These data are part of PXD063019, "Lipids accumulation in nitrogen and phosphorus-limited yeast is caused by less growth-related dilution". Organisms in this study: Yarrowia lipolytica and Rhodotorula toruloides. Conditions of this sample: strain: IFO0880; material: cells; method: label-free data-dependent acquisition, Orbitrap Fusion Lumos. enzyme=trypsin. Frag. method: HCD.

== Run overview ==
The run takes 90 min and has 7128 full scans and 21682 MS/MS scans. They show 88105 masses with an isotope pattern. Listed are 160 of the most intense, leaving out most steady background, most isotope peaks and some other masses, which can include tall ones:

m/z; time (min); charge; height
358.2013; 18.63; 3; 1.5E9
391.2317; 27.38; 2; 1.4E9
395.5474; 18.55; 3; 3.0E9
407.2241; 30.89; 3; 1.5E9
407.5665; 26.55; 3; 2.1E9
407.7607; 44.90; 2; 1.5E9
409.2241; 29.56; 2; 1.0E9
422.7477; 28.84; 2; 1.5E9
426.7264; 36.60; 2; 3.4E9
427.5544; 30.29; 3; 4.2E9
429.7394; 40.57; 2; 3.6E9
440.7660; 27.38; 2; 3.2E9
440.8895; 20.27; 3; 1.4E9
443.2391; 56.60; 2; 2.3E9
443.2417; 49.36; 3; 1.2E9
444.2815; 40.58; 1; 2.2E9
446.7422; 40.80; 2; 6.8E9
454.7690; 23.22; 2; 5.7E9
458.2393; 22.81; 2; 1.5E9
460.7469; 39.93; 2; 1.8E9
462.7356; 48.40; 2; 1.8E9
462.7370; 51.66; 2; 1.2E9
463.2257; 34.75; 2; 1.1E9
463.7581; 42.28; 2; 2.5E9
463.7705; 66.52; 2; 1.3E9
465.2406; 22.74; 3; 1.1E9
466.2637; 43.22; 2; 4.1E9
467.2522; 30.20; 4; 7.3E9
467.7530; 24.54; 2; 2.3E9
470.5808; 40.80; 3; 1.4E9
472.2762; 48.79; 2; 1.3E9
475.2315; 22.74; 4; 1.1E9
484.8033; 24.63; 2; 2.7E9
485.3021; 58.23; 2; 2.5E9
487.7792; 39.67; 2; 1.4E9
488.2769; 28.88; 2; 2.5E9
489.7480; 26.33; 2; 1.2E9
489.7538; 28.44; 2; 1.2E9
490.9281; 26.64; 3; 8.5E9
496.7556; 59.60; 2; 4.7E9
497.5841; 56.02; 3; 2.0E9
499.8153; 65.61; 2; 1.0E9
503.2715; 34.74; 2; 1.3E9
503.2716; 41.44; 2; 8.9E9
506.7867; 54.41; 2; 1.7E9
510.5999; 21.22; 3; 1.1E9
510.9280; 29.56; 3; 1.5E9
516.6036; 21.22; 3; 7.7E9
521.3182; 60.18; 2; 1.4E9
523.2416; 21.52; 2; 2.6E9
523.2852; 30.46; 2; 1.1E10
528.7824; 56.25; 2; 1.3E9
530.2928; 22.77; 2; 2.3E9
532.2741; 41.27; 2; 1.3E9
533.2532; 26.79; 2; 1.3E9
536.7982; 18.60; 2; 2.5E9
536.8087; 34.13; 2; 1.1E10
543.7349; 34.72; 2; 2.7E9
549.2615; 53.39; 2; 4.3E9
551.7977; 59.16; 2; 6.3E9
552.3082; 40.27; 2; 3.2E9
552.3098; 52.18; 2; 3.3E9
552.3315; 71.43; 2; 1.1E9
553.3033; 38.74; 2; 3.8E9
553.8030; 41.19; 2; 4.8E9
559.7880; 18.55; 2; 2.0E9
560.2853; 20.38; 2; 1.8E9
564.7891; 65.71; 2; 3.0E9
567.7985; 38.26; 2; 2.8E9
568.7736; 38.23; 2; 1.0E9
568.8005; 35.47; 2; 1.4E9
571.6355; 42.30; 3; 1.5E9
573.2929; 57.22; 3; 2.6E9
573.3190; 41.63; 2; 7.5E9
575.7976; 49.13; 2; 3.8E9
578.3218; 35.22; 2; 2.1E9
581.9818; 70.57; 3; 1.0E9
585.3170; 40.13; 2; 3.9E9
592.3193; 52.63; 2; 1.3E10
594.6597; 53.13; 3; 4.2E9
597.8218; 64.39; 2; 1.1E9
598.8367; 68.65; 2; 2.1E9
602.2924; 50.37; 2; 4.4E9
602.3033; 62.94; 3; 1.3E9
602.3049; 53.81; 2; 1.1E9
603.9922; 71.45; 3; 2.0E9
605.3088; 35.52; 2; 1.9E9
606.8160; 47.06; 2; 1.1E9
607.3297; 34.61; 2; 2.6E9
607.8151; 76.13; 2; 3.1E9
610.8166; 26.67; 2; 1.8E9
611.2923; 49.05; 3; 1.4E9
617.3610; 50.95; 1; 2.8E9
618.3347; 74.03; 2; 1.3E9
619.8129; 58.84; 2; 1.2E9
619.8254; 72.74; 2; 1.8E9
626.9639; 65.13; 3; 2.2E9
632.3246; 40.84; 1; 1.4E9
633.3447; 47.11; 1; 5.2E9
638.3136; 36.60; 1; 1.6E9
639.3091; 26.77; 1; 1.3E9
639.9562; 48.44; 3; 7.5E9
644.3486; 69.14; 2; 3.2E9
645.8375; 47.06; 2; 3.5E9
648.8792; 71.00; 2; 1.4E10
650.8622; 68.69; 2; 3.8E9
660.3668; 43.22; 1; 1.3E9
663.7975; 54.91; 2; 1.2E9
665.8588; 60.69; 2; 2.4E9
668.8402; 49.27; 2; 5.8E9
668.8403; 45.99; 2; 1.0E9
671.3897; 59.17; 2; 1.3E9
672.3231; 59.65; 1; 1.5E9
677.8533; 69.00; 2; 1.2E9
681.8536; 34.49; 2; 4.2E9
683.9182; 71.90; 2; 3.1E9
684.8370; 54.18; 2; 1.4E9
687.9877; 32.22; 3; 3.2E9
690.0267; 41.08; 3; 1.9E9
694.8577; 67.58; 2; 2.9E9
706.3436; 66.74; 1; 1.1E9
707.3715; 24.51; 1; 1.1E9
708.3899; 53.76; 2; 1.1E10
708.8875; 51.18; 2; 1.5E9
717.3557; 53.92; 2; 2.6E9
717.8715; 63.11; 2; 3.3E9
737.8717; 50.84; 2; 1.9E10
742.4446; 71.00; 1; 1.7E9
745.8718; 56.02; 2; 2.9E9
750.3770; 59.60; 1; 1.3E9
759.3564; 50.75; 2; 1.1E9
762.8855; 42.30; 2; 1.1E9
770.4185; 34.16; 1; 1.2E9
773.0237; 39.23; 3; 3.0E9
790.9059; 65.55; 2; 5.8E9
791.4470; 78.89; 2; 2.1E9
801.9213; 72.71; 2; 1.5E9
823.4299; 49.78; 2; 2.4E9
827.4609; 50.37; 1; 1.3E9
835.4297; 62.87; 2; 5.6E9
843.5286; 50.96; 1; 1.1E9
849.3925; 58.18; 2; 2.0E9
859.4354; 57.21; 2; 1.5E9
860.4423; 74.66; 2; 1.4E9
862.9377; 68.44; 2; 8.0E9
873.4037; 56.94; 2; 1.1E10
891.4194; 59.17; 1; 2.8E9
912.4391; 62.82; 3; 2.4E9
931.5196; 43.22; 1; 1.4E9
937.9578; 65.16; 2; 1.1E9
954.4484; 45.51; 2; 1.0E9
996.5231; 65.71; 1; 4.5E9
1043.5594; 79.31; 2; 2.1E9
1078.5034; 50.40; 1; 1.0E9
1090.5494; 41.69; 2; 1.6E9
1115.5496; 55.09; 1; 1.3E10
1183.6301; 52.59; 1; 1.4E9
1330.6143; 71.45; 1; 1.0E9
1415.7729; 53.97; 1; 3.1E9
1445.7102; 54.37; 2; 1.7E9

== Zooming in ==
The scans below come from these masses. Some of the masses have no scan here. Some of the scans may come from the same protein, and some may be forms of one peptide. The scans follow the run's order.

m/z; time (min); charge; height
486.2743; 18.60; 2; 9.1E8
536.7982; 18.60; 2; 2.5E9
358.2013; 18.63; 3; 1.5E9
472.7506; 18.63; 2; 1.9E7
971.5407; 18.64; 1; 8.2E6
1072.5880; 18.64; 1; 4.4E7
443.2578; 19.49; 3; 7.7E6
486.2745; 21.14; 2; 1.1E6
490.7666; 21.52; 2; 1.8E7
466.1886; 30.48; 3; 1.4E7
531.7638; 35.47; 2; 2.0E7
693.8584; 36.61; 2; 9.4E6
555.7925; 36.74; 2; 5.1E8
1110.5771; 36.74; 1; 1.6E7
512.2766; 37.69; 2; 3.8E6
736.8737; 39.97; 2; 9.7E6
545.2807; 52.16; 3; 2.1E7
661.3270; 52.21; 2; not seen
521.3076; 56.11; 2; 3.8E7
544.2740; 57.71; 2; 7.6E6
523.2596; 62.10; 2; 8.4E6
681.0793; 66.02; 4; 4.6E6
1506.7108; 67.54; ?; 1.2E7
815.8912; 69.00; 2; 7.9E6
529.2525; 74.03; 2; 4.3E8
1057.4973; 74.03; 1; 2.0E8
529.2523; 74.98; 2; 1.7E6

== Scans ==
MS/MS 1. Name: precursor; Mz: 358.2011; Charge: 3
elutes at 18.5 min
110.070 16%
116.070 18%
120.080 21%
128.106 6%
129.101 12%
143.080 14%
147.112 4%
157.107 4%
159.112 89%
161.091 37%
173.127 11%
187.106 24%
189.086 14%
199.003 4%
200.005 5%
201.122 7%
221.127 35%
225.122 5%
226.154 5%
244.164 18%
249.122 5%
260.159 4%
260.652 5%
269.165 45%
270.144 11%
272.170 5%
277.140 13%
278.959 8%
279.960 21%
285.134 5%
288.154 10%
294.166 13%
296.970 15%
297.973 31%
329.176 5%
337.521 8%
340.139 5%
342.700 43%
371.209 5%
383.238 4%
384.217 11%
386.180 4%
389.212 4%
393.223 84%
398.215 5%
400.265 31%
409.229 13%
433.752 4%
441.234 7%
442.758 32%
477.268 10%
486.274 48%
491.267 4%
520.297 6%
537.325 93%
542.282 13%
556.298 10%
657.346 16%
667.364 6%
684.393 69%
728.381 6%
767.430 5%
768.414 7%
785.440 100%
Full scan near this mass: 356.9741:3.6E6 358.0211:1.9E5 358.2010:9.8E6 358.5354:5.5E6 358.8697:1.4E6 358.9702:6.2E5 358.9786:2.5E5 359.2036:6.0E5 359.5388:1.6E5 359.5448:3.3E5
Identified fragments: 147.112 = y1 +K | 244.164 = y2 +P | 400.265 = y3 +R | 537.325 = y4 +H | 269.165 = y4++ | 684.393 = y5 +F | 342.700 = y5++ | 785.440 = y6 +T | 393.223 = y6++ | 442.758 = y7++ +V | 486.274 = y8++ +S | 189.086 = b2 +TS | 288.154 = b3 +V | 129.101 = y1-H2O | 226.154 = y2-H2O | 383.238 = y3-NH3 | 520.297 = y4-NH3 | 260.652 = y4-NH3++ | 667.364 = y5-NH3 | 767.430 = y6-H2O | 768.414 = y6-NH3 | 384.217 = y6-H2O++ | 433.752 = y7-H2O++ | 477.268 = y8-H2O++ | 270.144 = b3-H2O | 161.091 = a2 | 260.159 = a3 | 159.112 = int(SV-CO) | 173.127 = int(VT-CO) | 187.106 = int(SV) | 201.122 = int(VT) | 221.127 = int(TF-CO) | 249.122 = int(TF) | 285.134 = int(FH) | 294.166 = int(HR) | 386.180 = int(TFH) | 441.234 = int(FHR) | 542.282 = int(TFHR) | 110.070 = imm. H | 120.080 = imm. F
Candidate sequences: {"TSVTFHRPK": 0.99}

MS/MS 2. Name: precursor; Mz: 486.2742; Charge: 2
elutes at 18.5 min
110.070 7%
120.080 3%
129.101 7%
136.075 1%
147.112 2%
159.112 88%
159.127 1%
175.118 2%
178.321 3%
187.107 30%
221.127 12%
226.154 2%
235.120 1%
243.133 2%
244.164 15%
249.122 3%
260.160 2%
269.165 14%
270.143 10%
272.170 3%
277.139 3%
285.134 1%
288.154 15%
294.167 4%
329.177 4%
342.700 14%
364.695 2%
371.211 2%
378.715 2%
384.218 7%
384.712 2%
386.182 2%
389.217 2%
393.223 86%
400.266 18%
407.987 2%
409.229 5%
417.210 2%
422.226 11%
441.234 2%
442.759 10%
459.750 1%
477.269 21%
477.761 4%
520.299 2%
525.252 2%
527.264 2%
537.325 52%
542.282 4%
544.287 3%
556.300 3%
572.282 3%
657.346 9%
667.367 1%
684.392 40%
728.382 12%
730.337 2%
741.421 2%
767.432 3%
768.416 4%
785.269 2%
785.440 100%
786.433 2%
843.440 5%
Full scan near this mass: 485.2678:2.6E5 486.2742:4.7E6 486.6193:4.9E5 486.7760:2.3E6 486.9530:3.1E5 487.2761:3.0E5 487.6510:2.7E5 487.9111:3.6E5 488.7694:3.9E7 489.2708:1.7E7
Relative to scan 1, this peptide measures about 101.05 Da lighter. The two peak together, so the shorter may have broken off the longer in the ion source. Shared peaks include that scan's y3, y4, y4++, y5, y5++, y6, y6++ and y7++. Moved by the same mass: scan 1's b3 to 187.107 (b2 here).
Identified fragments: 147.112 = y1 +K | 244.164 = y2 +P | 400.266 = y3 +R | 537.325 = y4 +H | 269.165 = y4++ | 684.392 = y5 +F | 342.700 = y5++ | 785.440 = y6 +T | 393.223 = y6++ | 442.759 = y7++ +V | 187.107 = b2 +SV | 288.154 = b3 +T | 572.282 = b5 +FH | 728.382 = b6 +R | 364.695 = b6++ | 129.101 = y1-H2O | 226.154 = y2-H2O | 520.299 = y4-NH3 | 667.367 = y5-NH3 | 767.432 = y6-H2O | 768.416 = y6-NH3 | 384.218 = y6-H2O++ | 384.712 = y6-NH3++ | 270.143 = b3-H2O | 417.210 = b4-H2O | 159.112 = a2 | 260.160 = a3 | 544.287 = a5 | 477.269 = precursor-H2O++ | 477.761 = precursor-NH3++ | 221.127 = int(TF-CO) | 249.122 = int(TF) | 285.134 = int(FH) | 294.167 = int(HR) | 386.182 = int(TFH) | 441.234 = int(FHR) | 542.282 = int(TFHR) | 110.070 = imm. H | 120.080 = imm. F
Candidate sequences: {"SVTFHRPK": 0.99}

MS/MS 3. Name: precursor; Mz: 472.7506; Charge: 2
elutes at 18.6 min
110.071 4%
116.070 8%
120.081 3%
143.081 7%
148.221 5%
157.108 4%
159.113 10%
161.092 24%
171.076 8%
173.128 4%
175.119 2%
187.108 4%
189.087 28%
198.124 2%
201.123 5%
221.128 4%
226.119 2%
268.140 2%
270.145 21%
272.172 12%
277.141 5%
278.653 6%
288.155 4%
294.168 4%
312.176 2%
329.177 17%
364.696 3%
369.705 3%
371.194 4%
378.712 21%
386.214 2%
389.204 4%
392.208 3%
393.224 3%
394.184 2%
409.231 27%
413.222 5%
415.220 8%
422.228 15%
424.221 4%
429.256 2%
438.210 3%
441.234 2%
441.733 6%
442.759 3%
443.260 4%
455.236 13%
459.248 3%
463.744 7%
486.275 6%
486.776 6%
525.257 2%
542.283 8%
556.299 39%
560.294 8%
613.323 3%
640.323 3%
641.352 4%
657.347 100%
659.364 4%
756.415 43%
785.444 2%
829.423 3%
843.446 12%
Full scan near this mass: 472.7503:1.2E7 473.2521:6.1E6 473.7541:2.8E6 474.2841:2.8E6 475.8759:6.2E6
Against scan 1, the neutral mass is about 128.09 Da lighter. The two peak together, so the shorter may have broken off the longer in the ion source. Recurring here: that scan's b2 and b3. Shifted by that mass, divided by the ion's charge: scan 1's y2 to 116.070 (y1 here), y3 to 272.172 (y2 here), y4 to 409.231 (y3 here), y5 to 556.299 (y4 here), y5++ to 278.653 (y4++ here).
Identified fragments: 116.070 = y1 +P | 272.172 = y2 +R | 409.231 = y3 +H | 556.299 = y4 +F | 278.653 = y4++ | 657.347 = y5 +T | 329.177 = y5++ | 756.415 = y6 +V | 378.712 = y6++ | 843.446 = y7 +S | 422.228 = y7++ | 189.087 = b2 +TS | 288.155 = b3 +V | 389.204 = b4 +T | 415.220 = b7++ +FHR | 392.208 = y3-NH3 | 640.323 = y5-NH3 | 369.705 = y6-H2O++ | 413.222 = y7-H2O++ | 171.076 = b2-H2O | 270.145 = b3-H2O | 371.194 = b4-H2O | 161.092 = a2 | 463.744 = precursor-H2O++ | 159.113 = int(SV-CO) | 173.128 = int(VT-CO) | 187.108 = int(SV) | 201.123 = int(VT) | 294.168 = int(HR) | 441.234 = int(FHR) | 542.283 = int(TFHR) | 110.071 = imm. H | 120.081 = imm. F
Candidate sequences: {"TSVTFHRP": 0.99}

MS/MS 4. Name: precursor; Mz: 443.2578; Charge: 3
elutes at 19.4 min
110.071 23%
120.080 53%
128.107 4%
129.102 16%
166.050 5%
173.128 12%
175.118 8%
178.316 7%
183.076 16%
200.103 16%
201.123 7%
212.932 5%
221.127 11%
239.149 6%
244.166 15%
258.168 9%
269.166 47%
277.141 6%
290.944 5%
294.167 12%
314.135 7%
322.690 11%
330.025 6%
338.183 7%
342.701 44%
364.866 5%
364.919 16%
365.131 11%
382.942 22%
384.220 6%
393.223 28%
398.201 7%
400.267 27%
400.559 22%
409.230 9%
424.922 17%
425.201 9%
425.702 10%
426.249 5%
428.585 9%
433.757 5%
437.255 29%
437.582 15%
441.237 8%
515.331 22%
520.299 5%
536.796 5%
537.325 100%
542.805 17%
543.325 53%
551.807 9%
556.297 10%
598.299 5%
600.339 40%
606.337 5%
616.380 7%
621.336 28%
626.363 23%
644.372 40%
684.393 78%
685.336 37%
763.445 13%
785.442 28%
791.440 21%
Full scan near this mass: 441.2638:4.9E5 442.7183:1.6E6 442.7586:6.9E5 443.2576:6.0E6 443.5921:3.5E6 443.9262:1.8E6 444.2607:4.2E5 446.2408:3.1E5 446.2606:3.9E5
Compared with scan 1, this peptide measures about 255.17 Da heavier. Recurring here: that scan's y2, y3, y4, y4++, y5, y5++, y6 and y6++. Shifted by that mass: scan 1's b3 to 543.325 (b5 here).
Identified fragments: 244.166 = y2 +PK | 400.267 = y3 +R | 537.325 = y4 +H | 269.166 = y4++ | 684.393 = y5 +F | 342.701 = y5++ | 785.442 = y6 +T | 393.223 = y6++ | 536.796 = y9++ +TSV | 543.325 = b5 | 644.372 = b6 +T | 322.690 = b6++ | 791.440 = b7 +F | 542.805 = b9++ +HR | 129.102 = y1-H2O | 520.299 = y4-NH3 | 384.220 = y6-H2O++ | 433.757 = y7-H2O++ | 606.337 = y10-NH3++ | 239.149 = b2-NH3 | 120.080 = b2-NH3++ | 426.249 = b4-H2O | 626.363 = b6-H2O | 515.331 = a5 | 616.380 = a6 | 763.445 = a7 | 437.255 = precursor-H2O+++ | 437.582 = precursor-NH3+++ | 173.128 = int(VT-CO) | 201.123 = int(VT) | 294.167 = int(HR) | 441.237 = int(FHR) | 110.071 = imm. H
Candidate sequences: {"VRTSVTFHRPK": 0.99}

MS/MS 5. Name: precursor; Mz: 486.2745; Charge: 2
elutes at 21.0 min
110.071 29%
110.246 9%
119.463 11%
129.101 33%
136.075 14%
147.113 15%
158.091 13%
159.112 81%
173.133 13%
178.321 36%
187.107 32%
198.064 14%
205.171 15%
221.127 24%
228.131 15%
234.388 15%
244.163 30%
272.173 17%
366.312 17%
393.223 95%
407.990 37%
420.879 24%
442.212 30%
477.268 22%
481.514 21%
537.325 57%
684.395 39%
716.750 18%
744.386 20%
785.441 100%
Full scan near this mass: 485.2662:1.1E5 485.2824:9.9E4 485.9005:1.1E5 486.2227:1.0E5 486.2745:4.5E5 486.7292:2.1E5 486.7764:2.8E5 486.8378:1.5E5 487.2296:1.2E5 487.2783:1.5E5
Same precursor as scan 2, but 3 min later. Shared peaks include that scan's b2, y1, y2, y4, y5, y6 and y6++.
Identified fragments: 147.113 = y1 +K | 244.163 = y2 +P | 537.325 = y4 +HR | 684.395 = y5 +F | 785.441 = y6 +T | 393.223 = y6++ | 187.107 = b2 +SV | 129.101 = y1-H2O | 159.112 = a2 | 477.268 = precursor-H2O++ | 110.071 = imm. H
Candidate sequences: {"SVTFHRPK": 0.99}

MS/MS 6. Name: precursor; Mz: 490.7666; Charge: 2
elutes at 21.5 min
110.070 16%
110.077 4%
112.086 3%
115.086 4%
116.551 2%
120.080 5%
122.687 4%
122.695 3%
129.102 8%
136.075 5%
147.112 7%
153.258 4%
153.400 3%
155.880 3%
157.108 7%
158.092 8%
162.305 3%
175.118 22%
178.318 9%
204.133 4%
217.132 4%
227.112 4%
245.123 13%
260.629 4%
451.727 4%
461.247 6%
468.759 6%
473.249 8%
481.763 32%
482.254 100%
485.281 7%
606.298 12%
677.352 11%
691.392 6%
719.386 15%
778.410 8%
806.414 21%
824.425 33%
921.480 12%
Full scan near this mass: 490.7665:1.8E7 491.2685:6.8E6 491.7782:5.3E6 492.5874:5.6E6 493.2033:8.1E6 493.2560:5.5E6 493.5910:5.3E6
Identified fragments: 175.118 = y1 +R | 677.352 = y7 | 824.425 = y8 +F | 606.298 = b6 | 719.386 = b7 +L | 806.414 = b8 +S | 157.108 = y1-H2O | 158.092 = y1-NH3 | 245.123 = y2-NH3 | 691.392 = a7 | 481.763 = precursor-H2O++ | 482.254 = precursor-NH3++ | 112.086 = imm. R-NH3 | 120.080 = imm. F
Candidate sequences: {"RFGSGTLSR": 0.85}

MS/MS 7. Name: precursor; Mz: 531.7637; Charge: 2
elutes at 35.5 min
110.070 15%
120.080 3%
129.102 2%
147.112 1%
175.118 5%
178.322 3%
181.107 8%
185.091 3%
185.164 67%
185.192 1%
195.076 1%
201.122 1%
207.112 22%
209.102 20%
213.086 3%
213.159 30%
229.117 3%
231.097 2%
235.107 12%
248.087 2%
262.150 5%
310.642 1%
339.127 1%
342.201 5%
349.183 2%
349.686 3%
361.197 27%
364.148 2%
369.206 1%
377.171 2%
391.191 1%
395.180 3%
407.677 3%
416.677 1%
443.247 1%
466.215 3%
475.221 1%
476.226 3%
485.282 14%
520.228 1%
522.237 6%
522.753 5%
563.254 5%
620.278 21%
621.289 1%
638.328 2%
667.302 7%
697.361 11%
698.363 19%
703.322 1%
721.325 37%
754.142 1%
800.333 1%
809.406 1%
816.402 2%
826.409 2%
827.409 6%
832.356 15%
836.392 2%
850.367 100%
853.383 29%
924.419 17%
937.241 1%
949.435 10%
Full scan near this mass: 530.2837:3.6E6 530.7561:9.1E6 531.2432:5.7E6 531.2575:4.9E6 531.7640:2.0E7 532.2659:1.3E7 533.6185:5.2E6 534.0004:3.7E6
Identified fragments: 175.118 = y1 +R | 361.197 = y2 +W | 476.226 = y3 +D | 563.254 = y4 +S | 620.278 = y5 +G | 310.642 = y5++ | 721.325 = y6 +T | 850.367 = y7 +E | 949.435 = y8 +V | 475.221 = y8++ | 213.159 = b2 +LV | 342.201 = b3 +E | 443.247 = b4 +T | 832.356 = y7-H2O | 416.677 = y7-H2O++ | 466.215 = y8-H2O++ | 185.164 = a2 | 522.753 = precursor-H2O++ | 201.122 = int(VE-CO) | 213.086 = int(ET-H2O) | 229.117 = int(VE) | 231.097 = int(ET)
Candidate sequences: {"LVETGSDWR": 0.99}

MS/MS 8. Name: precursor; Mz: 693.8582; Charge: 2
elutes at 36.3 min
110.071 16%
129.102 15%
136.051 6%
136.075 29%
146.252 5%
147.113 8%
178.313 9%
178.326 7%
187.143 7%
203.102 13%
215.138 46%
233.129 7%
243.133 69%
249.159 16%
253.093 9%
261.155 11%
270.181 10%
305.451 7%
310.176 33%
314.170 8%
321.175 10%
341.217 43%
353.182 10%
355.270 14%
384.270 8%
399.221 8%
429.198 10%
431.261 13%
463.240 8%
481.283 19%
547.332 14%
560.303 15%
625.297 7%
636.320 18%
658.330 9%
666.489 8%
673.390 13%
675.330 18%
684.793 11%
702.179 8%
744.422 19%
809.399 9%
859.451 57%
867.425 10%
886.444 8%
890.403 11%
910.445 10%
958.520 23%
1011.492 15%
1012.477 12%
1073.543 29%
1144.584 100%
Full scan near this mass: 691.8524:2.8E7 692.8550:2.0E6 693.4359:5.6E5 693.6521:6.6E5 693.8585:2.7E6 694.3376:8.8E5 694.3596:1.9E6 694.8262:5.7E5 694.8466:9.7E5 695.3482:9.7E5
Identified fragments: 147.113 = y1 +K | 261.155 = y2 +N | 431.261 = y4 +VA | 560.303 = y5 +E | 673.390 = y6 +L | 744.422 = y7 +A | 859.451 = y8 +D | 958.520 = y9 +V | 1073.543 = y10 +D | 1144.584 = y11 +A | 243.133 = b2 +LE | 314.170 = b3 +A | 429.198 = b4 +D | 129.102 = y1-H2O | 809.399 = b8-H2O | 215.138 = a2 | 399.221 = int(VDAL)
Candidate sequences: {"LEADVDALEVANK": 0.99}

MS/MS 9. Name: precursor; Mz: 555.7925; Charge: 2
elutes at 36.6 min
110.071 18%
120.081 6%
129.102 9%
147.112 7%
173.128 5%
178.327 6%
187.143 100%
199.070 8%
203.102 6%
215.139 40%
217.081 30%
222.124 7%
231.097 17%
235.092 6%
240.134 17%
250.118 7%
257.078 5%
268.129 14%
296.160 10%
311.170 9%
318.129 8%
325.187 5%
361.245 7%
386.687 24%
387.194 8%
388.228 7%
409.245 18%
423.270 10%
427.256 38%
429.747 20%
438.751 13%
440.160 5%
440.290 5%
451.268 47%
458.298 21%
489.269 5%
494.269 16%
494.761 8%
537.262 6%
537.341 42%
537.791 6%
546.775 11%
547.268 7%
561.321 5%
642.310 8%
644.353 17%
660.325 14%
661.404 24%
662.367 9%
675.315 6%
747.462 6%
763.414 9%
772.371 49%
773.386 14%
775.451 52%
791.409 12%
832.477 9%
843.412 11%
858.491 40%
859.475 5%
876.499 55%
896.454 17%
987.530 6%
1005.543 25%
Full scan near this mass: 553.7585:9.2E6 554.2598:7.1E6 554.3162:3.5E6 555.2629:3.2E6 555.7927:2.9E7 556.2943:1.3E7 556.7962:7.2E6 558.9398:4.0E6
Identified fragments: 235.092 = y2 +ES | 660.325 = y6 | 896.454 = y8 +VH | 215.139 = b2 +TI | 451.268 = b4 +VH | 661.404 = b6 +PL | 775.451 = b7 +N | 388.228 = b7++ | 876.499 = b8 +T | 438.751 = b8++ | 1005.543 = b9 +E | 217.081 = y2-H2O | 318.129 = y3-H2O | 642.310 = y6-H2O | 858.491 = b8-H2O | 859.475 = b8-NH3 | 429.747 = b8-H2O++ | 987.530 = b9-H2O | 494.269 = b9-H2O++ | 494.761 = b9-NH3++ | 187.143 = a2 | 423.270 = a4 | 203.102 = int(TE-CO) | 231.097 = int(TE) | 325.187 = int(PLN) | 110.071 = imm. H
Candidate sequences: {"TIVHPLNTES": 0.99}

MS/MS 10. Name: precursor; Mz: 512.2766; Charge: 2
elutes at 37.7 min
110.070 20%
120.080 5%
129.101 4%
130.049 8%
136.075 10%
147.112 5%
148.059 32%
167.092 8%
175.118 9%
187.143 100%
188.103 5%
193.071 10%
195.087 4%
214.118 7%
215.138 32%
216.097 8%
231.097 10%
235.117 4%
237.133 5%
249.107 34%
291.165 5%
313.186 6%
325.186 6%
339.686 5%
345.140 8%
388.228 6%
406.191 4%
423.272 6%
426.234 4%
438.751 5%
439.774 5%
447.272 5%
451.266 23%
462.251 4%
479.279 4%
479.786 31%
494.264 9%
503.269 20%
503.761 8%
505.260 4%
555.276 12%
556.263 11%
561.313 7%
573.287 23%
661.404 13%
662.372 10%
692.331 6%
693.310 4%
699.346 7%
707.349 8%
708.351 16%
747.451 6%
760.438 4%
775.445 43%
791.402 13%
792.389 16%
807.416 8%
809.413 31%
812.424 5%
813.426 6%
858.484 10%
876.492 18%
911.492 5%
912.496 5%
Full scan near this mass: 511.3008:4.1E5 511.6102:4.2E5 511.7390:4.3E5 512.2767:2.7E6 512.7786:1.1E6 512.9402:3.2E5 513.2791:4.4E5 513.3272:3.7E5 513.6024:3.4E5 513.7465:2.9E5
Compared with scan 9, the neutral mass is about 87.03 Da lighter. The peaks in common include that scan's b2, b4, b6, b7, b7++, b8 and b8++. Moved by the same mass: scan 9's y2 to 148.059 (y1 here), y6 to 573.287 (y5 here), y8 to 809.413 (y7 here).
Identified fragments: 148.059 = y1 +E | 249.107 = y2 +T | 573.287 = y5 +PLN | 809.413 = y7 +VH | 215.138 = b2 +TI | 451.266 = b4 +VH | 661.404 = b6 +PL | 775.445 = b7 +N | 388.228 = b7++ | 876.492 = b8 +T | 438.751 = b8++ | 130.049 = y1-H2O | 231.097 = y2-H2O | 345.140 = y3-H2O | 555.276 = y5-H2O | 556.263 = y5-NH3 | 692.331 = y6-H2O | 693.310 = y6-NH3 | 791.402 = y7-H2O | 792.389 = y7-NH3 | 858.484 = b8-H2O | 187.143 = a2 | 423.272 = a4 | 747.451 = a7 | 503.269 = precursor-H2O++ | 503.761 = precursor-NH3++ | 188.103 = int(NT-CO) | 216.097 = int(NT) | 235.117 = int(HP) | 237.133 = int(VH) | 325.186 = int(PLN) | 426.234 = int(PLNT) | 447.272 = int(IVHP) | 110.070 = imm. H
Candidate sequences: {"TIVHPLNTE": 0.95}

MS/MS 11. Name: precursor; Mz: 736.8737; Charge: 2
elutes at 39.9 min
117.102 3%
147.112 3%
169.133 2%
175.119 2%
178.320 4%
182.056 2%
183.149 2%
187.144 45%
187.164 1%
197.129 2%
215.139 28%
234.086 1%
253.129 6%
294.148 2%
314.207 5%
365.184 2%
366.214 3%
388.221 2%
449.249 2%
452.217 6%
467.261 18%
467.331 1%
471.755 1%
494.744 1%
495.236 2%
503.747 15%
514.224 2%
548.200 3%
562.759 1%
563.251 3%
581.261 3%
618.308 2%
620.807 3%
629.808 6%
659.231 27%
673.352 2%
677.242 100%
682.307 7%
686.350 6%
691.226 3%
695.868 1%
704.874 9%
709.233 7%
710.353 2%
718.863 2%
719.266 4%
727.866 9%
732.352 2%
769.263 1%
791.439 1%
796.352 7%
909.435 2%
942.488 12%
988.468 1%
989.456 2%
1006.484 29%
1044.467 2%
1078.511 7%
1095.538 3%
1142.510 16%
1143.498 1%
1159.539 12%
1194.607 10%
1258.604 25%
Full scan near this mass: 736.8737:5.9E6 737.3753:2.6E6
Identified fragments: 147.112 = y1 +K | 294.148 = y2 +M[+15.9949] | 365.184 = y3 +A | 452.217 = y4 +S | 581.261 = y5 +E | 682.307 = y6 +T | 796.352 = y7 +N | 909.435 = y8 +L | 1006.484 = y9 +P | 503.747 = y9++ | 1159.539 = y10 +H[+15.9949] | 1258.604 = y11 +V | 629.808 = y11++ | 686.350 = y12++ +I | 215.139 = b2 +TI | 314.207 = b3 +V | 467.261 = b4 +H[+15.9949] | 791.439 = b7 +PLN | 388.221 = y4-CH4SO | 563.251 = y5-H2O | 618.308 = y6-CH4SO | 732.352 = y7-CH4SO | 942.488 = y9-CH4SO | 988.468 = y9-H2O | 989.456 = y9-NH3 | 494.744 = y9-H2O++ | 495.236 = y9-NH3++ | 1095.538 = y10-CH4SO | 1142.510 = y10-NH3 | 1194.607 = y11-CH4SO | 620.807 = y11-H2O++ | 197.129 = b2-H2O | 449.249 = b4-H2O | 187.144 = a2 | 704.874 = precursor-CH4SO++ | 727.866 = precursor-H2O++ | 253.129 = int(VH[+15.9949]) | 366.214 = int(IVH[+15.9949])
Candidate sequences: {"TIVH[+15.9949]PLNTESAM[+15.9949]K": 0.90}

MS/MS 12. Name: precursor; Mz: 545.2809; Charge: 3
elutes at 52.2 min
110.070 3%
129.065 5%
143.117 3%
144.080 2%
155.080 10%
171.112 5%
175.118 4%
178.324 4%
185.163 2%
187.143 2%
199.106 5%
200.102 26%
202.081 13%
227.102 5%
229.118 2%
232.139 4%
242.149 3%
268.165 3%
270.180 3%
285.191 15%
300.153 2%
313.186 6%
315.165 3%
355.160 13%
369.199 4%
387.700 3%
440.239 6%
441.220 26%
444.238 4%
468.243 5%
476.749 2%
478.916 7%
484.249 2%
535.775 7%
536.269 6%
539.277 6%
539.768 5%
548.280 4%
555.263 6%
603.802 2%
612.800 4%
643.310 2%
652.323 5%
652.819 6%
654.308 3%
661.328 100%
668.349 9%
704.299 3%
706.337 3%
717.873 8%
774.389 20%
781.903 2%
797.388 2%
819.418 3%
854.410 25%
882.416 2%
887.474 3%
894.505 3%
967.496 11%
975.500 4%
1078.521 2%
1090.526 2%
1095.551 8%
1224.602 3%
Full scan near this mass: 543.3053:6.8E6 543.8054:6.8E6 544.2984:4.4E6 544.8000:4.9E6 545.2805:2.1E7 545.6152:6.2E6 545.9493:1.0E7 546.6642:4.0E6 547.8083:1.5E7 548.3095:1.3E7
Identified fragments: 175.118 = y1 +R | 232.139 = y2 +G | 369.199 = y3 +H | 440.239 = y4 +A | 555.263 = y5 +D | 668.349 = y6 +L | 797.388 = y7 +E | 854.410 = y8 +G | 967.496 = y9 +L | 484.249 = y9++ | 1095.551 = y10 +Q | 548.280 = y10++ | 1224.602 = y11 +E | 612.800 = y11++ | 661.328 = y12++ +P | 717.873 = y13++ +L | 478.916 = y13+++ | 781.903 = y15++ +GA | 129.065 = b2 +AG | 200.102 = b3 +A | 313.186 = b4 +L | 539.277 = b6 +PE | 1078.521 = y10-NH3 | 539.768 = y10-NH3++ | 603.802 = y11-H2O++ | 652.323 = y12-H2O++ | 652.819 = y12-NH3++ | 285.191 = a4 | 143.117 = int(LG-CO) | 171.112 = int(LG) | 199.106 = int(PE-CO) | 227.102 = int(PE) | 229.118 = int(LD) | 242.149 = int(QL) | 300.153 = int(LGE) | 355.160 = int(PEQ) | 468.243 = int(LPEQ) | 654.308 = int(PEQLGE) | 110.070 = imm. H
Candidate sequences: {"AGALPEQLGELDAHGR": 0.99}

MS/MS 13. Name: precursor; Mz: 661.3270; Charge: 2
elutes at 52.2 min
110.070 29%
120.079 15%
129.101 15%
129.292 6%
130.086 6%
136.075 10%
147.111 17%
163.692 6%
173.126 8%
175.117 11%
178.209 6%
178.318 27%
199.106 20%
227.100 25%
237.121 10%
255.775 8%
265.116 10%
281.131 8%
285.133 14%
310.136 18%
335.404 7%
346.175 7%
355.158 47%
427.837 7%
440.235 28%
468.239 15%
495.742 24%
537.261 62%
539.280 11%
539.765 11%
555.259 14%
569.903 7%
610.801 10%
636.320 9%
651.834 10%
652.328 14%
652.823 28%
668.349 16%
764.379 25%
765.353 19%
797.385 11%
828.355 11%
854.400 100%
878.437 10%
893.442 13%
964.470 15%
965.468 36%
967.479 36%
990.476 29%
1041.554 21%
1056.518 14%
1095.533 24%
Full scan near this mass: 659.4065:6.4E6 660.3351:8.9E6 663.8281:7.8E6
Relative to scan 12, the neutral mass is about 312.18 Da lighter. The peaks in common include scan 12's y1, y4, y5, y6, y7, y8, y9 and y10. Shifted by that mass: that scan's b6 to 227.100 (b2 here).
Identified fragments: 175.117 = y1 +R | 440.235 = y4 +AHG | 555.259 = y5 +D | 668.349 = y6 +L | 797.385 = y7 +E | 854.400 = y8 +G | 967.479 = y9 +L | 1095.533 = y10 +Q | 227.100 = b2 +PE | 355.158 = b3 +Q | 468.239 = b4 +L | 539.280 = y10-H2O++ | 539.765 = y10-NH3++ | 199.106 = a2 | 652.328 = precursor-H2O++ | 652.823 = precursor-NH3++ | 110.070 = imm. H
Candidate sequences: {"PEQLGELDAHGR": 0.99}

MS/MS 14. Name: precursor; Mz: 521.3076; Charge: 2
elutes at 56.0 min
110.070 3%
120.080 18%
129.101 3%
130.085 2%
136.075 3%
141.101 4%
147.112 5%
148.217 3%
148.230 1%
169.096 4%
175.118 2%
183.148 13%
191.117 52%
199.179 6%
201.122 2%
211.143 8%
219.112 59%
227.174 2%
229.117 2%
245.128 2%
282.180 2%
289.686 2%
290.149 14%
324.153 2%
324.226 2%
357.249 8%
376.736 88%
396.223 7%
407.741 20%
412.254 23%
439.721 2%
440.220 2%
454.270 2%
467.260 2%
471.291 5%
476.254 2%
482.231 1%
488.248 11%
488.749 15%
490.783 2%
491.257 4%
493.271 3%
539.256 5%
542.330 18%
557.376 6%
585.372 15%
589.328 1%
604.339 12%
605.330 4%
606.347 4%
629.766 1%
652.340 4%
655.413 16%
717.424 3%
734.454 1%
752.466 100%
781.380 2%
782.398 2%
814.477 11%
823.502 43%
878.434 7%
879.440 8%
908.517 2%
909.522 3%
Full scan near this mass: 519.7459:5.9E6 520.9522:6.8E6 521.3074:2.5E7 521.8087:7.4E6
Identified fragments: 147.112 = y1 +K | 357.249 = y3 +PI | 471.291 = y4 +N | 542.330 = y5 +A | 655.413 = y6 +I | 752.466 = y7 +P | 376.736 = y7++ | 823.502 = y8 +A | 412.254 = y8++ | 219.112 = b2 +AF | 290.149 = b3 +A | 129.101 = y1-H2O | 130.085 = y1-NH3 | 191.117 = a2 | 141.101 = int(AP-CO) | 169.096 = int(AP) | 183.148 = int(PI-CO) | 211.143 = int(PI) | 282.180 = int(API) | 396.223 = int(PIAN) | 120.080 = imm. F
Candidate sequences: {"AFAPIANPIK": 0.99}

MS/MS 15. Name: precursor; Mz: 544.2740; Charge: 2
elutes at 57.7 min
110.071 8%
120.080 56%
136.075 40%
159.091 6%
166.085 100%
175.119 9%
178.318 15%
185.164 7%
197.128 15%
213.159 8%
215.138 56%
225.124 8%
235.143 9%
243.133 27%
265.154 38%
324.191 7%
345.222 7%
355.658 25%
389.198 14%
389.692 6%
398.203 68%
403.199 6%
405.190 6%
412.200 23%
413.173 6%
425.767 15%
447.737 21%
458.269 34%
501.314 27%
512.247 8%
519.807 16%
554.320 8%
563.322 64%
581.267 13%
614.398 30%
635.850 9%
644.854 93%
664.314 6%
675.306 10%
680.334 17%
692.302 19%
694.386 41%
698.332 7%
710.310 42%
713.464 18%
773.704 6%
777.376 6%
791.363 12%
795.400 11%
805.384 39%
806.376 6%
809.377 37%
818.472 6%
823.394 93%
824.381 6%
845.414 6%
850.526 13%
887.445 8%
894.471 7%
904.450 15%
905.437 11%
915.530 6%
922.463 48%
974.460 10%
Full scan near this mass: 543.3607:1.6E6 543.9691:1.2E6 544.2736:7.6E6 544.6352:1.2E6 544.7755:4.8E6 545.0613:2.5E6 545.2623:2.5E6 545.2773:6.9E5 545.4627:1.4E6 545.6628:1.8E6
Identified fragments: 166.085 = y1 +F | 265.154 = y2 +V | 845.414 = y7 | 974.460 = y8 +E | 243.133 = b2 +IE | 710.310 = b6 | 355.658 = b6++ | 823.394 = b7 +L | 412.200 = b7++ | 922.463 = b8 +V | 225.124 = b2-H2O | 692.302 = b6-H2O | 805.384 = b7-H2O | 403.199 = b7-H2O++ | 904.450 = b8-H2O | 905.437 = b8-NH3 | 215.138 = a2 | 795.400 = a7 | 894.471 = a8 | 185.164 = int(LV-CO) | 213.159 = int(LV) | 110.071 = imm. H | 120.080 = imm. F
Candidate sequences: {"IEDHNTLVF": 0.98}

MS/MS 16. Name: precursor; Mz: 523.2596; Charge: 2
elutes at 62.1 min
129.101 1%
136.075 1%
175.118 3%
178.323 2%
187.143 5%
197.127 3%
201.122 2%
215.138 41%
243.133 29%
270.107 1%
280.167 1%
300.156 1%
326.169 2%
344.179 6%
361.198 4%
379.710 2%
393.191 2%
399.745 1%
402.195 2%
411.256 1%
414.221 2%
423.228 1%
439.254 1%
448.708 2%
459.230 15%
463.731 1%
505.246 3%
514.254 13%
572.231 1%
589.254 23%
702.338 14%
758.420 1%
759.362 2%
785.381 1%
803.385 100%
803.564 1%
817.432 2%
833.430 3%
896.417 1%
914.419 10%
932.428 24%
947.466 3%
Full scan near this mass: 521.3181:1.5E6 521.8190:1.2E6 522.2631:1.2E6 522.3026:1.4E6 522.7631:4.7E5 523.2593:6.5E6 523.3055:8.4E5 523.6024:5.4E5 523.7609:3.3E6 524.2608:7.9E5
Identified fragments: 175.118 = y1 +R | 361.198 = y2 +W | 589.254 = y3 +C[+125.0477] | 702.338 = y4 +I | 803.385 = y5 +T | 402.195 = y5++ | 932.428 = y6 +E | 243.133 = b2 +LE | 344.179 = b3 +T | 572.231 = y3-NH3 | 785.381 = y5-H2O | 393.191 = y5-H2O++ | 914.419 = y6-H2O | 326.169 = b3-H2O | 439.254 = b4-H2O | 215.138 = a2 | 514.254 = precursor-H2O++
Candidate sequences: {"LETIC[+125.0477]WR": 0.99}

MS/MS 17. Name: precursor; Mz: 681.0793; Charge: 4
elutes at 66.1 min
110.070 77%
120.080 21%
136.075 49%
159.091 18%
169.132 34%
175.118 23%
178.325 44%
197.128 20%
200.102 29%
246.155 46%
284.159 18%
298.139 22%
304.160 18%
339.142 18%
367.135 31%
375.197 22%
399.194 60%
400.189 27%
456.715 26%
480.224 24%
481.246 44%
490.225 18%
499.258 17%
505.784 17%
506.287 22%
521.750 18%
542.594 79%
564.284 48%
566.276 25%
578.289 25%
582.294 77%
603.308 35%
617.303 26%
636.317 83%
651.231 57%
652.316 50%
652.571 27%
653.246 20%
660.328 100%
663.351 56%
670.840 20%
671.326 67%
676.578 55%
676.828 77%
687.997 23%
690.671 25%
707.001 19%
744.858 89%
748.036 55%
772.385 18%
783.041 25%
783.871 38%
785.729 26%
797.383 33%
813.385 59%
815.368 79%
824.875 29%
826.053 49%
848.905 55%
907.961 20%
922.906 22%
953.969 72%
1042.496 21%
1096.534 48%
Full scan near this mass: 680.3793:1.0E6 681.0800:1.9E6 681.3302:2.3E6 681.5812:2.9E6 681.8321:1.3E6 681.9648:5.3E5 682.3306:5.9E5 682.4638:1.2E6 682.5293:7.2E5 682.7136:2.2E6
Identified fragments: 175.118 = y1 +R | 246.155 = y2 +A | 375.197 = y3 +E | 490.225 = y4 +D | 603.308 = y5 +I | 660.328 = y6 +G | 797.383 = y7 +H | 399.194 = y7++ | 1042.496 = y10 +SSA | 521.750 = y10++ | 578.289 = y11++ +I | 671.326 = y13++ +AD | 744.858 = y14++ +F | 813.385 = y15++ +H | 542.594 = y15+++ | 848.905 = y16++ +A | 566.276 = y16+++ | 953.969 = y18++ +PI | 636.317 = y18+++ | 690.671 = y19+++ +Y | 748.036 = y21+++ +TA | 785.729 = y22+++ +L | 367.135 = b4 | 480.224 = b5 +L | 815.368 = b8 +TAY | 456.715 = b9++ +P | 1096.534 = b11 +IA | 617.303 = b12++ +H | 783.871 = b15++ +FAD | 687.997 = b20+++ | 707.001 = b21+++ +G | 783.041 = b23+++ +ID | 826.053 = b24+++ +E | 339.142 = a4 | 676.578 = precursor-H2O++++ | 676.828 = precursor-NH3++++ | 110.070 = imm. H | 120.080 = imm. F | 136.075 = imm. Y
Candidate sequences: {"N[+0.9840]GGHLTAYPIAHFADISSAHGIDEAR": 0.95}

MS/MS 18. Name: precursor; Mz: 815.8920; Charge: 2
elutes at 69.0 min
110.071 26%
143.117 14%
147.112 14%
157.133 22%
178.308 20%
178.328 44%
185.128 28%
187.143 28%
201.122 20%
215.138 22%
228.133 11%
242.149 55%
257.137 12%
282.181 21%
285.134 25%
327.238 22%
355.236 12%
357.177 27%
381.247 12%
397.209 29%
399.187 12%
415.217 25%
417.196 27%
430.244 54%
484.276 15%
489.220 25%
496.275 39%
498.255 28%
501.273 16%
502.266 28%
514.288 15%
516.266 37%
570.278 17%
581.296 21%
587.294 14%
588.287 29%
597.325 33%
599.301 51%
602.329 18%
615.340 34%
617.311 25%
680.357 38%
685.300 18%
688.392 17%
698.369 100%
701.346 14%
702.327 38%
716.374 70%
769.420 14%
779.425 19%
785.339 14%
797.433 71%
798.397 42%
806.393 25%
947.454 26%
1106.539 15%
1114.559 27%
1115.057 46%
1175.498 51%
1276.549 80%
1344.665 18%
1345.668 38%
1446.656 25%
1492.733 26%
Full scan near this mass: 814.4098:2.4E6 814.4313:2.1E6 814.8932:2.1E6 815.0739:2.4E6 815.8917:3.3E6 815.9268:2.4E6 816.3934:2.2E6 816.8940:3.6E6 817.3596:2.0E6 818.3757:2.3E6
Identified fragments: 147.112 = y1 +K | 430.244 = y3 +PW | 501.273 = y4 +A | 602.329 = y5 +T | 947.454 = y8 +TED | 1175.498 = y9 +C[+125.0477] | 1276.549 = y10 +T | 1446.656 = y12 +GL | 185.128 = b2 +LA | 242.149 = b3 +G | 355.236 = b4 +L | 157.133 = a2 | 327.238 = a4
Candidate sequences: {"LAGLTC[+125.0477]TEDTAPWK": 0.99}

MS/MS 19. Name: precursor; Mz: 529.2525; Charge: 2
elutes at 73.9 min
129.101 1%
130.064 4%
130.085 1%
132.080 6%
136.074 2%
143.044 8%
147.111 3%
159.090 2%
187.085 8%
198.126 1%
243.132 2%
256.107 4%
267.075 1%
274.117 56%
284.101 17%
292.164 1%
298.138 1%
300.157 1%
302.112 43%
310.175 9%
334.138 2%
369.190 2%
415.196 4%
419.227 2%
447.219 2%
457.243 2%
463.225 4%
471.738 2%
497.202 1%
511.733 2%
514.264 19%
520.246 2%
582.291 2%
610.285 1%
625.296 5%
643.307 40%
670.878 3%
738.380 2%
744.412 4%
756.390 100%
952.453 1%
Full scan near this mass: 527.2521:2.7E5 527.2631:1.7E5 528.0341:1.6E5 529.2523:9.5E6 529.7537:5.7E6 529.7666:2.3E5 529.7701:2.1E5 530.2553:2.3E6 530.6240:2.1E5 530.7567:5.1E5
Identified fragments: 147.111 = y1 +K | 310.175 = y2 +Y | 457.243 = y3 +F | 514.264 = y4 +G | 643.307 = y5 +E | 756.390 = y6 +L | 471.738 = y7++ +W | 302.112 = b2 +DW | 415.196 = b3 +L | 129.101 = y1-H2O | 130.085 = y1-NH3 | 292.164 = y2-H2O | 625.296 = y5-H2O | 738.380 = y6-H2O | 463.225 = y7-NH3++ | 284.101 = b2-H2O | 274.117 = a2 | 520.246 = precursor-H2O++ | 243.132 = int(LE) | 300.157 = int(LEG) | 334.138 = int(EGF) | 447.219 = int(LEGF) | 497.202 = int(EGFY) | 136.074 = imm. Y | 159.090 = imm. W
Candidate sequences: {"DWLEGFYK": 0.99}

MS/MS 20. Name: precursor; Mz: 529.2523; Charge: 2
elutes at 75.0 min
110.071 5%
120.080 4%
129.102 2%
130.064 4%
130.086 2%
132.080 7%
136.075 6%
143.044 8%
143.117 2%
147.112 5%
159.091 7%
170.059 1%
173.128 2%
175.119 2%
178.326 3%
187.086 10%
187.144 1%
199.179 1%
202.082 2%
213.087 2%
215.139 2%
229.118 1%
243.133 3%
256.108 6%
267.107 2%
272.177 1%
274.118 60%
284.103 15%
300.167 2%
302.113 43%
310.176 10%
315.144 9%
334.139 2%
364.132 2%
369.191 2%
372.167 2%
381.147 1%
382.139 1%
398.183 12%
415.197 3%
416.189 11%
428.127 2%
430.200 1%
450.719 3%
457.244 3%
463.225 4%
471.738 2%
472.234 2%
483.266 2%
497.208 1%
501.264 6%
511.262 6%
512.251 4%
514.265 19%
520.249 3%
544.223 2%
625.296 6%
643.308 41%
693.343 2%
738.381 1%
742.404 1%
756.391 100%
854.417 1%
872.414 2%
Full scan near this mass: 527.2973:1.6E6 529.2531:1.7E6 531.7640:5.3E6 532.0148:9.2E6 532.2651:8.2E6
Same precursor as scan 19. Shared peaks include scan 19's b3, y1, y2, y3, y4, y5, y6 and y7++.
Identified fragments: 147.112 = y1 +K | 310.176 = y2 +Y | 457.244 = y3 +F | 514.265 = y4 +G | 643.308 = y5 +E | 756.391 = y6 +L | 471.738 = y7++ +W | 302.113 = b2 +DW | 415.197 = b3 +L | 129.102 = y1-H2O | 130.086 = y1-NH3 | 625.296 = y5-H2O | 738.381 = y6-H2O | 463.225 = y7-NH3++ | 284.103 = b2-H2O | 274.118 = a2 | 520.249 = precursor-H2O++ | 215.139 = int(LE-CO) | 243.133 = int(LE) | 334.139 = int(EGF) | 120.080 = imm. F | 136.075 = imm. Y | 159.091 = imm. W
Candidate sequences: {"DWLEGFYK": 0.99}

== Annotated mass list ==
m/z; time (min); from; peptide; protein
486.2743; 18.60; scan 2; SVTFHRPK; DNA mismatch repair protein MSH5 (A0A511KK81)
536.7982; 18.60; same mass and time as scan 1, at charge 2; TSVTFHRPK; DNA mismatch repair protein MSH5 (A0A511KK81)
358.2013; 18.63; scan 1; TSVTFHRPK; DNA mismatch repair protein MSH5 (A0A511KK81)
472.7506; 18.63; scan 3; TSVTFHRP; DNA mismatch repair protein MSH5 (A0A511KK81)
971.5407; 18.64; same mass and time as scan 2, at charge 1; SVTFHRPK; DNA mismatch repair protein MSH5 (A0A511KK81)
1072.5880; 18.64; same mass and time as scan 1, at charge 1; TSVTFHRPK; DNA mismatch repair protein MSH5 (A0A511KK81)
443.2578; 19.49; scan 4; VRTSVTFHRPK; DNA mismatch repair protein MSH5 (A0A511KK81)
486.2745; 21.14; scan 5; SVTFHRPK; DNA mismatch repair protein MSH5 (A0A511KK81)
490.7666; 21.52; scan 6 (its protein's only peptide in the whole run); RFGSGTLSR; WD40-repeat-containing domain protein (A0A2T0ACB2) (rests on one peptide)
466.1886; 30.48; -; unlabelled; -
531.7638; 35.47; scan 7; LVETGSDWR; Glycosyltransferase family 4 protein (A0A0K3CC14)
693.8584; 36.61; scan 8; LEADVDALEVANK; DNA mismatch repair protein MSH5 (A0A511KK81)
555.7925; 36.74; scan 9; TIVHPLNTES; DNA mismatch repair protein MSH5 (A0A511KK81)
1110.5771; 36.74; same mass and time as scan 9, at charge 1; TIVHPLNTES; DNA mismatch repair protein MSH5 (A0A511KK81)
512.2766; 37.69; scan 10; TIVHPLNTE; DNA mismatch repair protein MSH5 (A0A511KK81)
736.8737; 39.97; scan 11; TIVH[+15.9949]PLNTESAM[+15.9949]K; DNA mismatch repair protein MSH5 (A0A511KK81)
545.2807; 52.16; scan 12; AGALPEQLGELDAHGR; Glycosyltransferase family 4 protein (A0A0K3CC14)
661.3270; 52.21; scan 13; PEQLGELDAHGR; Glycosyltransferase family 4 protein (A0A0K3CC14)
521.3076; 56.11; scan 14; AFAPIANPIK; S-formylglutathione hydrolase (A0A0K3CIW3)
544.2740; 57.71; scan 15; IEDHNTLVF; DNA mismatch repair protein MSH5 (A0A511KK81)
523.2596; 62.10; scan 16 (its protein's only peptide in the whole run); LETIC[+125.0477]WR; COP9 signalosome complex subunit 12 (A0A0K3CF29) (rests on one peptide)
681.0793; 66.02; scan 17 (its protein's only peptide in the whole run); N[+0.9840]GGHLTAYPIAHFADISSAHGIDEAR; BY PROTMAP: gi|472581129|gb|EMS18878.1| FAD dependent oxidoreductase [Rhodosporidium toruloides NP11] gi|647402774|emb|CDR48974.1| RHTO0S22e00430g1_1 [Rhodosporidium toruloides] (A0A0K3CPY9) (rests on one peptide)
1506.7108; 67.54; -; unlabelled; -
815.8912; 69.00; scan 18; LAGLTC[+125.0477]TEDTAPWK; S-formylglutathione hydrolase (A0A0K3CIW3)
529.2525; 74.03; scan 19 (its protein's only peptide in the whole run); DWLEGFYK; HPt domain-containing protein (A0A511KL20) (rests on one peptide)
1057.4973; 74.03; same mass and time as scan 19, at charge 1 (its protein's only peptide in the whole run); DWLEGFYK; HPt domain-containing protein (A0A511KL20) (rests on one peptide)
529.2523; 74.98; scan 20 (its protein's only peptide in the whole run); DWLEGFYK; HPt domain-containing protein (A0A511KL20) (rests on one peptide)

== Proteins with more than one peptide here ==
- Scans 1, 2, 3, 4, 5, 8, 9, 10, 11 and 15: 9 peptides of DNA mismatch repair protein MSH5 (Rt10032_c10g4342, A0A511KK81). These scans cover residues 983-993, 1019-1031, 1033-1041 and 1083-1095 of its 1099 residues.
- Scans 7, 12 and 13: 3 peptides of Glycosyltransferase family 4 protein (FGENESH: predicted gene_1.557, A0A0K3CC14). These scans cover residues 724-739 and 789-797 of its 853 residues.
- Scans 14 and 18: 2 peptides of S-formylglutathione hydrolase (FGENESH: predicted gene_10.302, A0A0K3CIW3). These scans cover residues 54-67 and 181-190 of its 300 residues.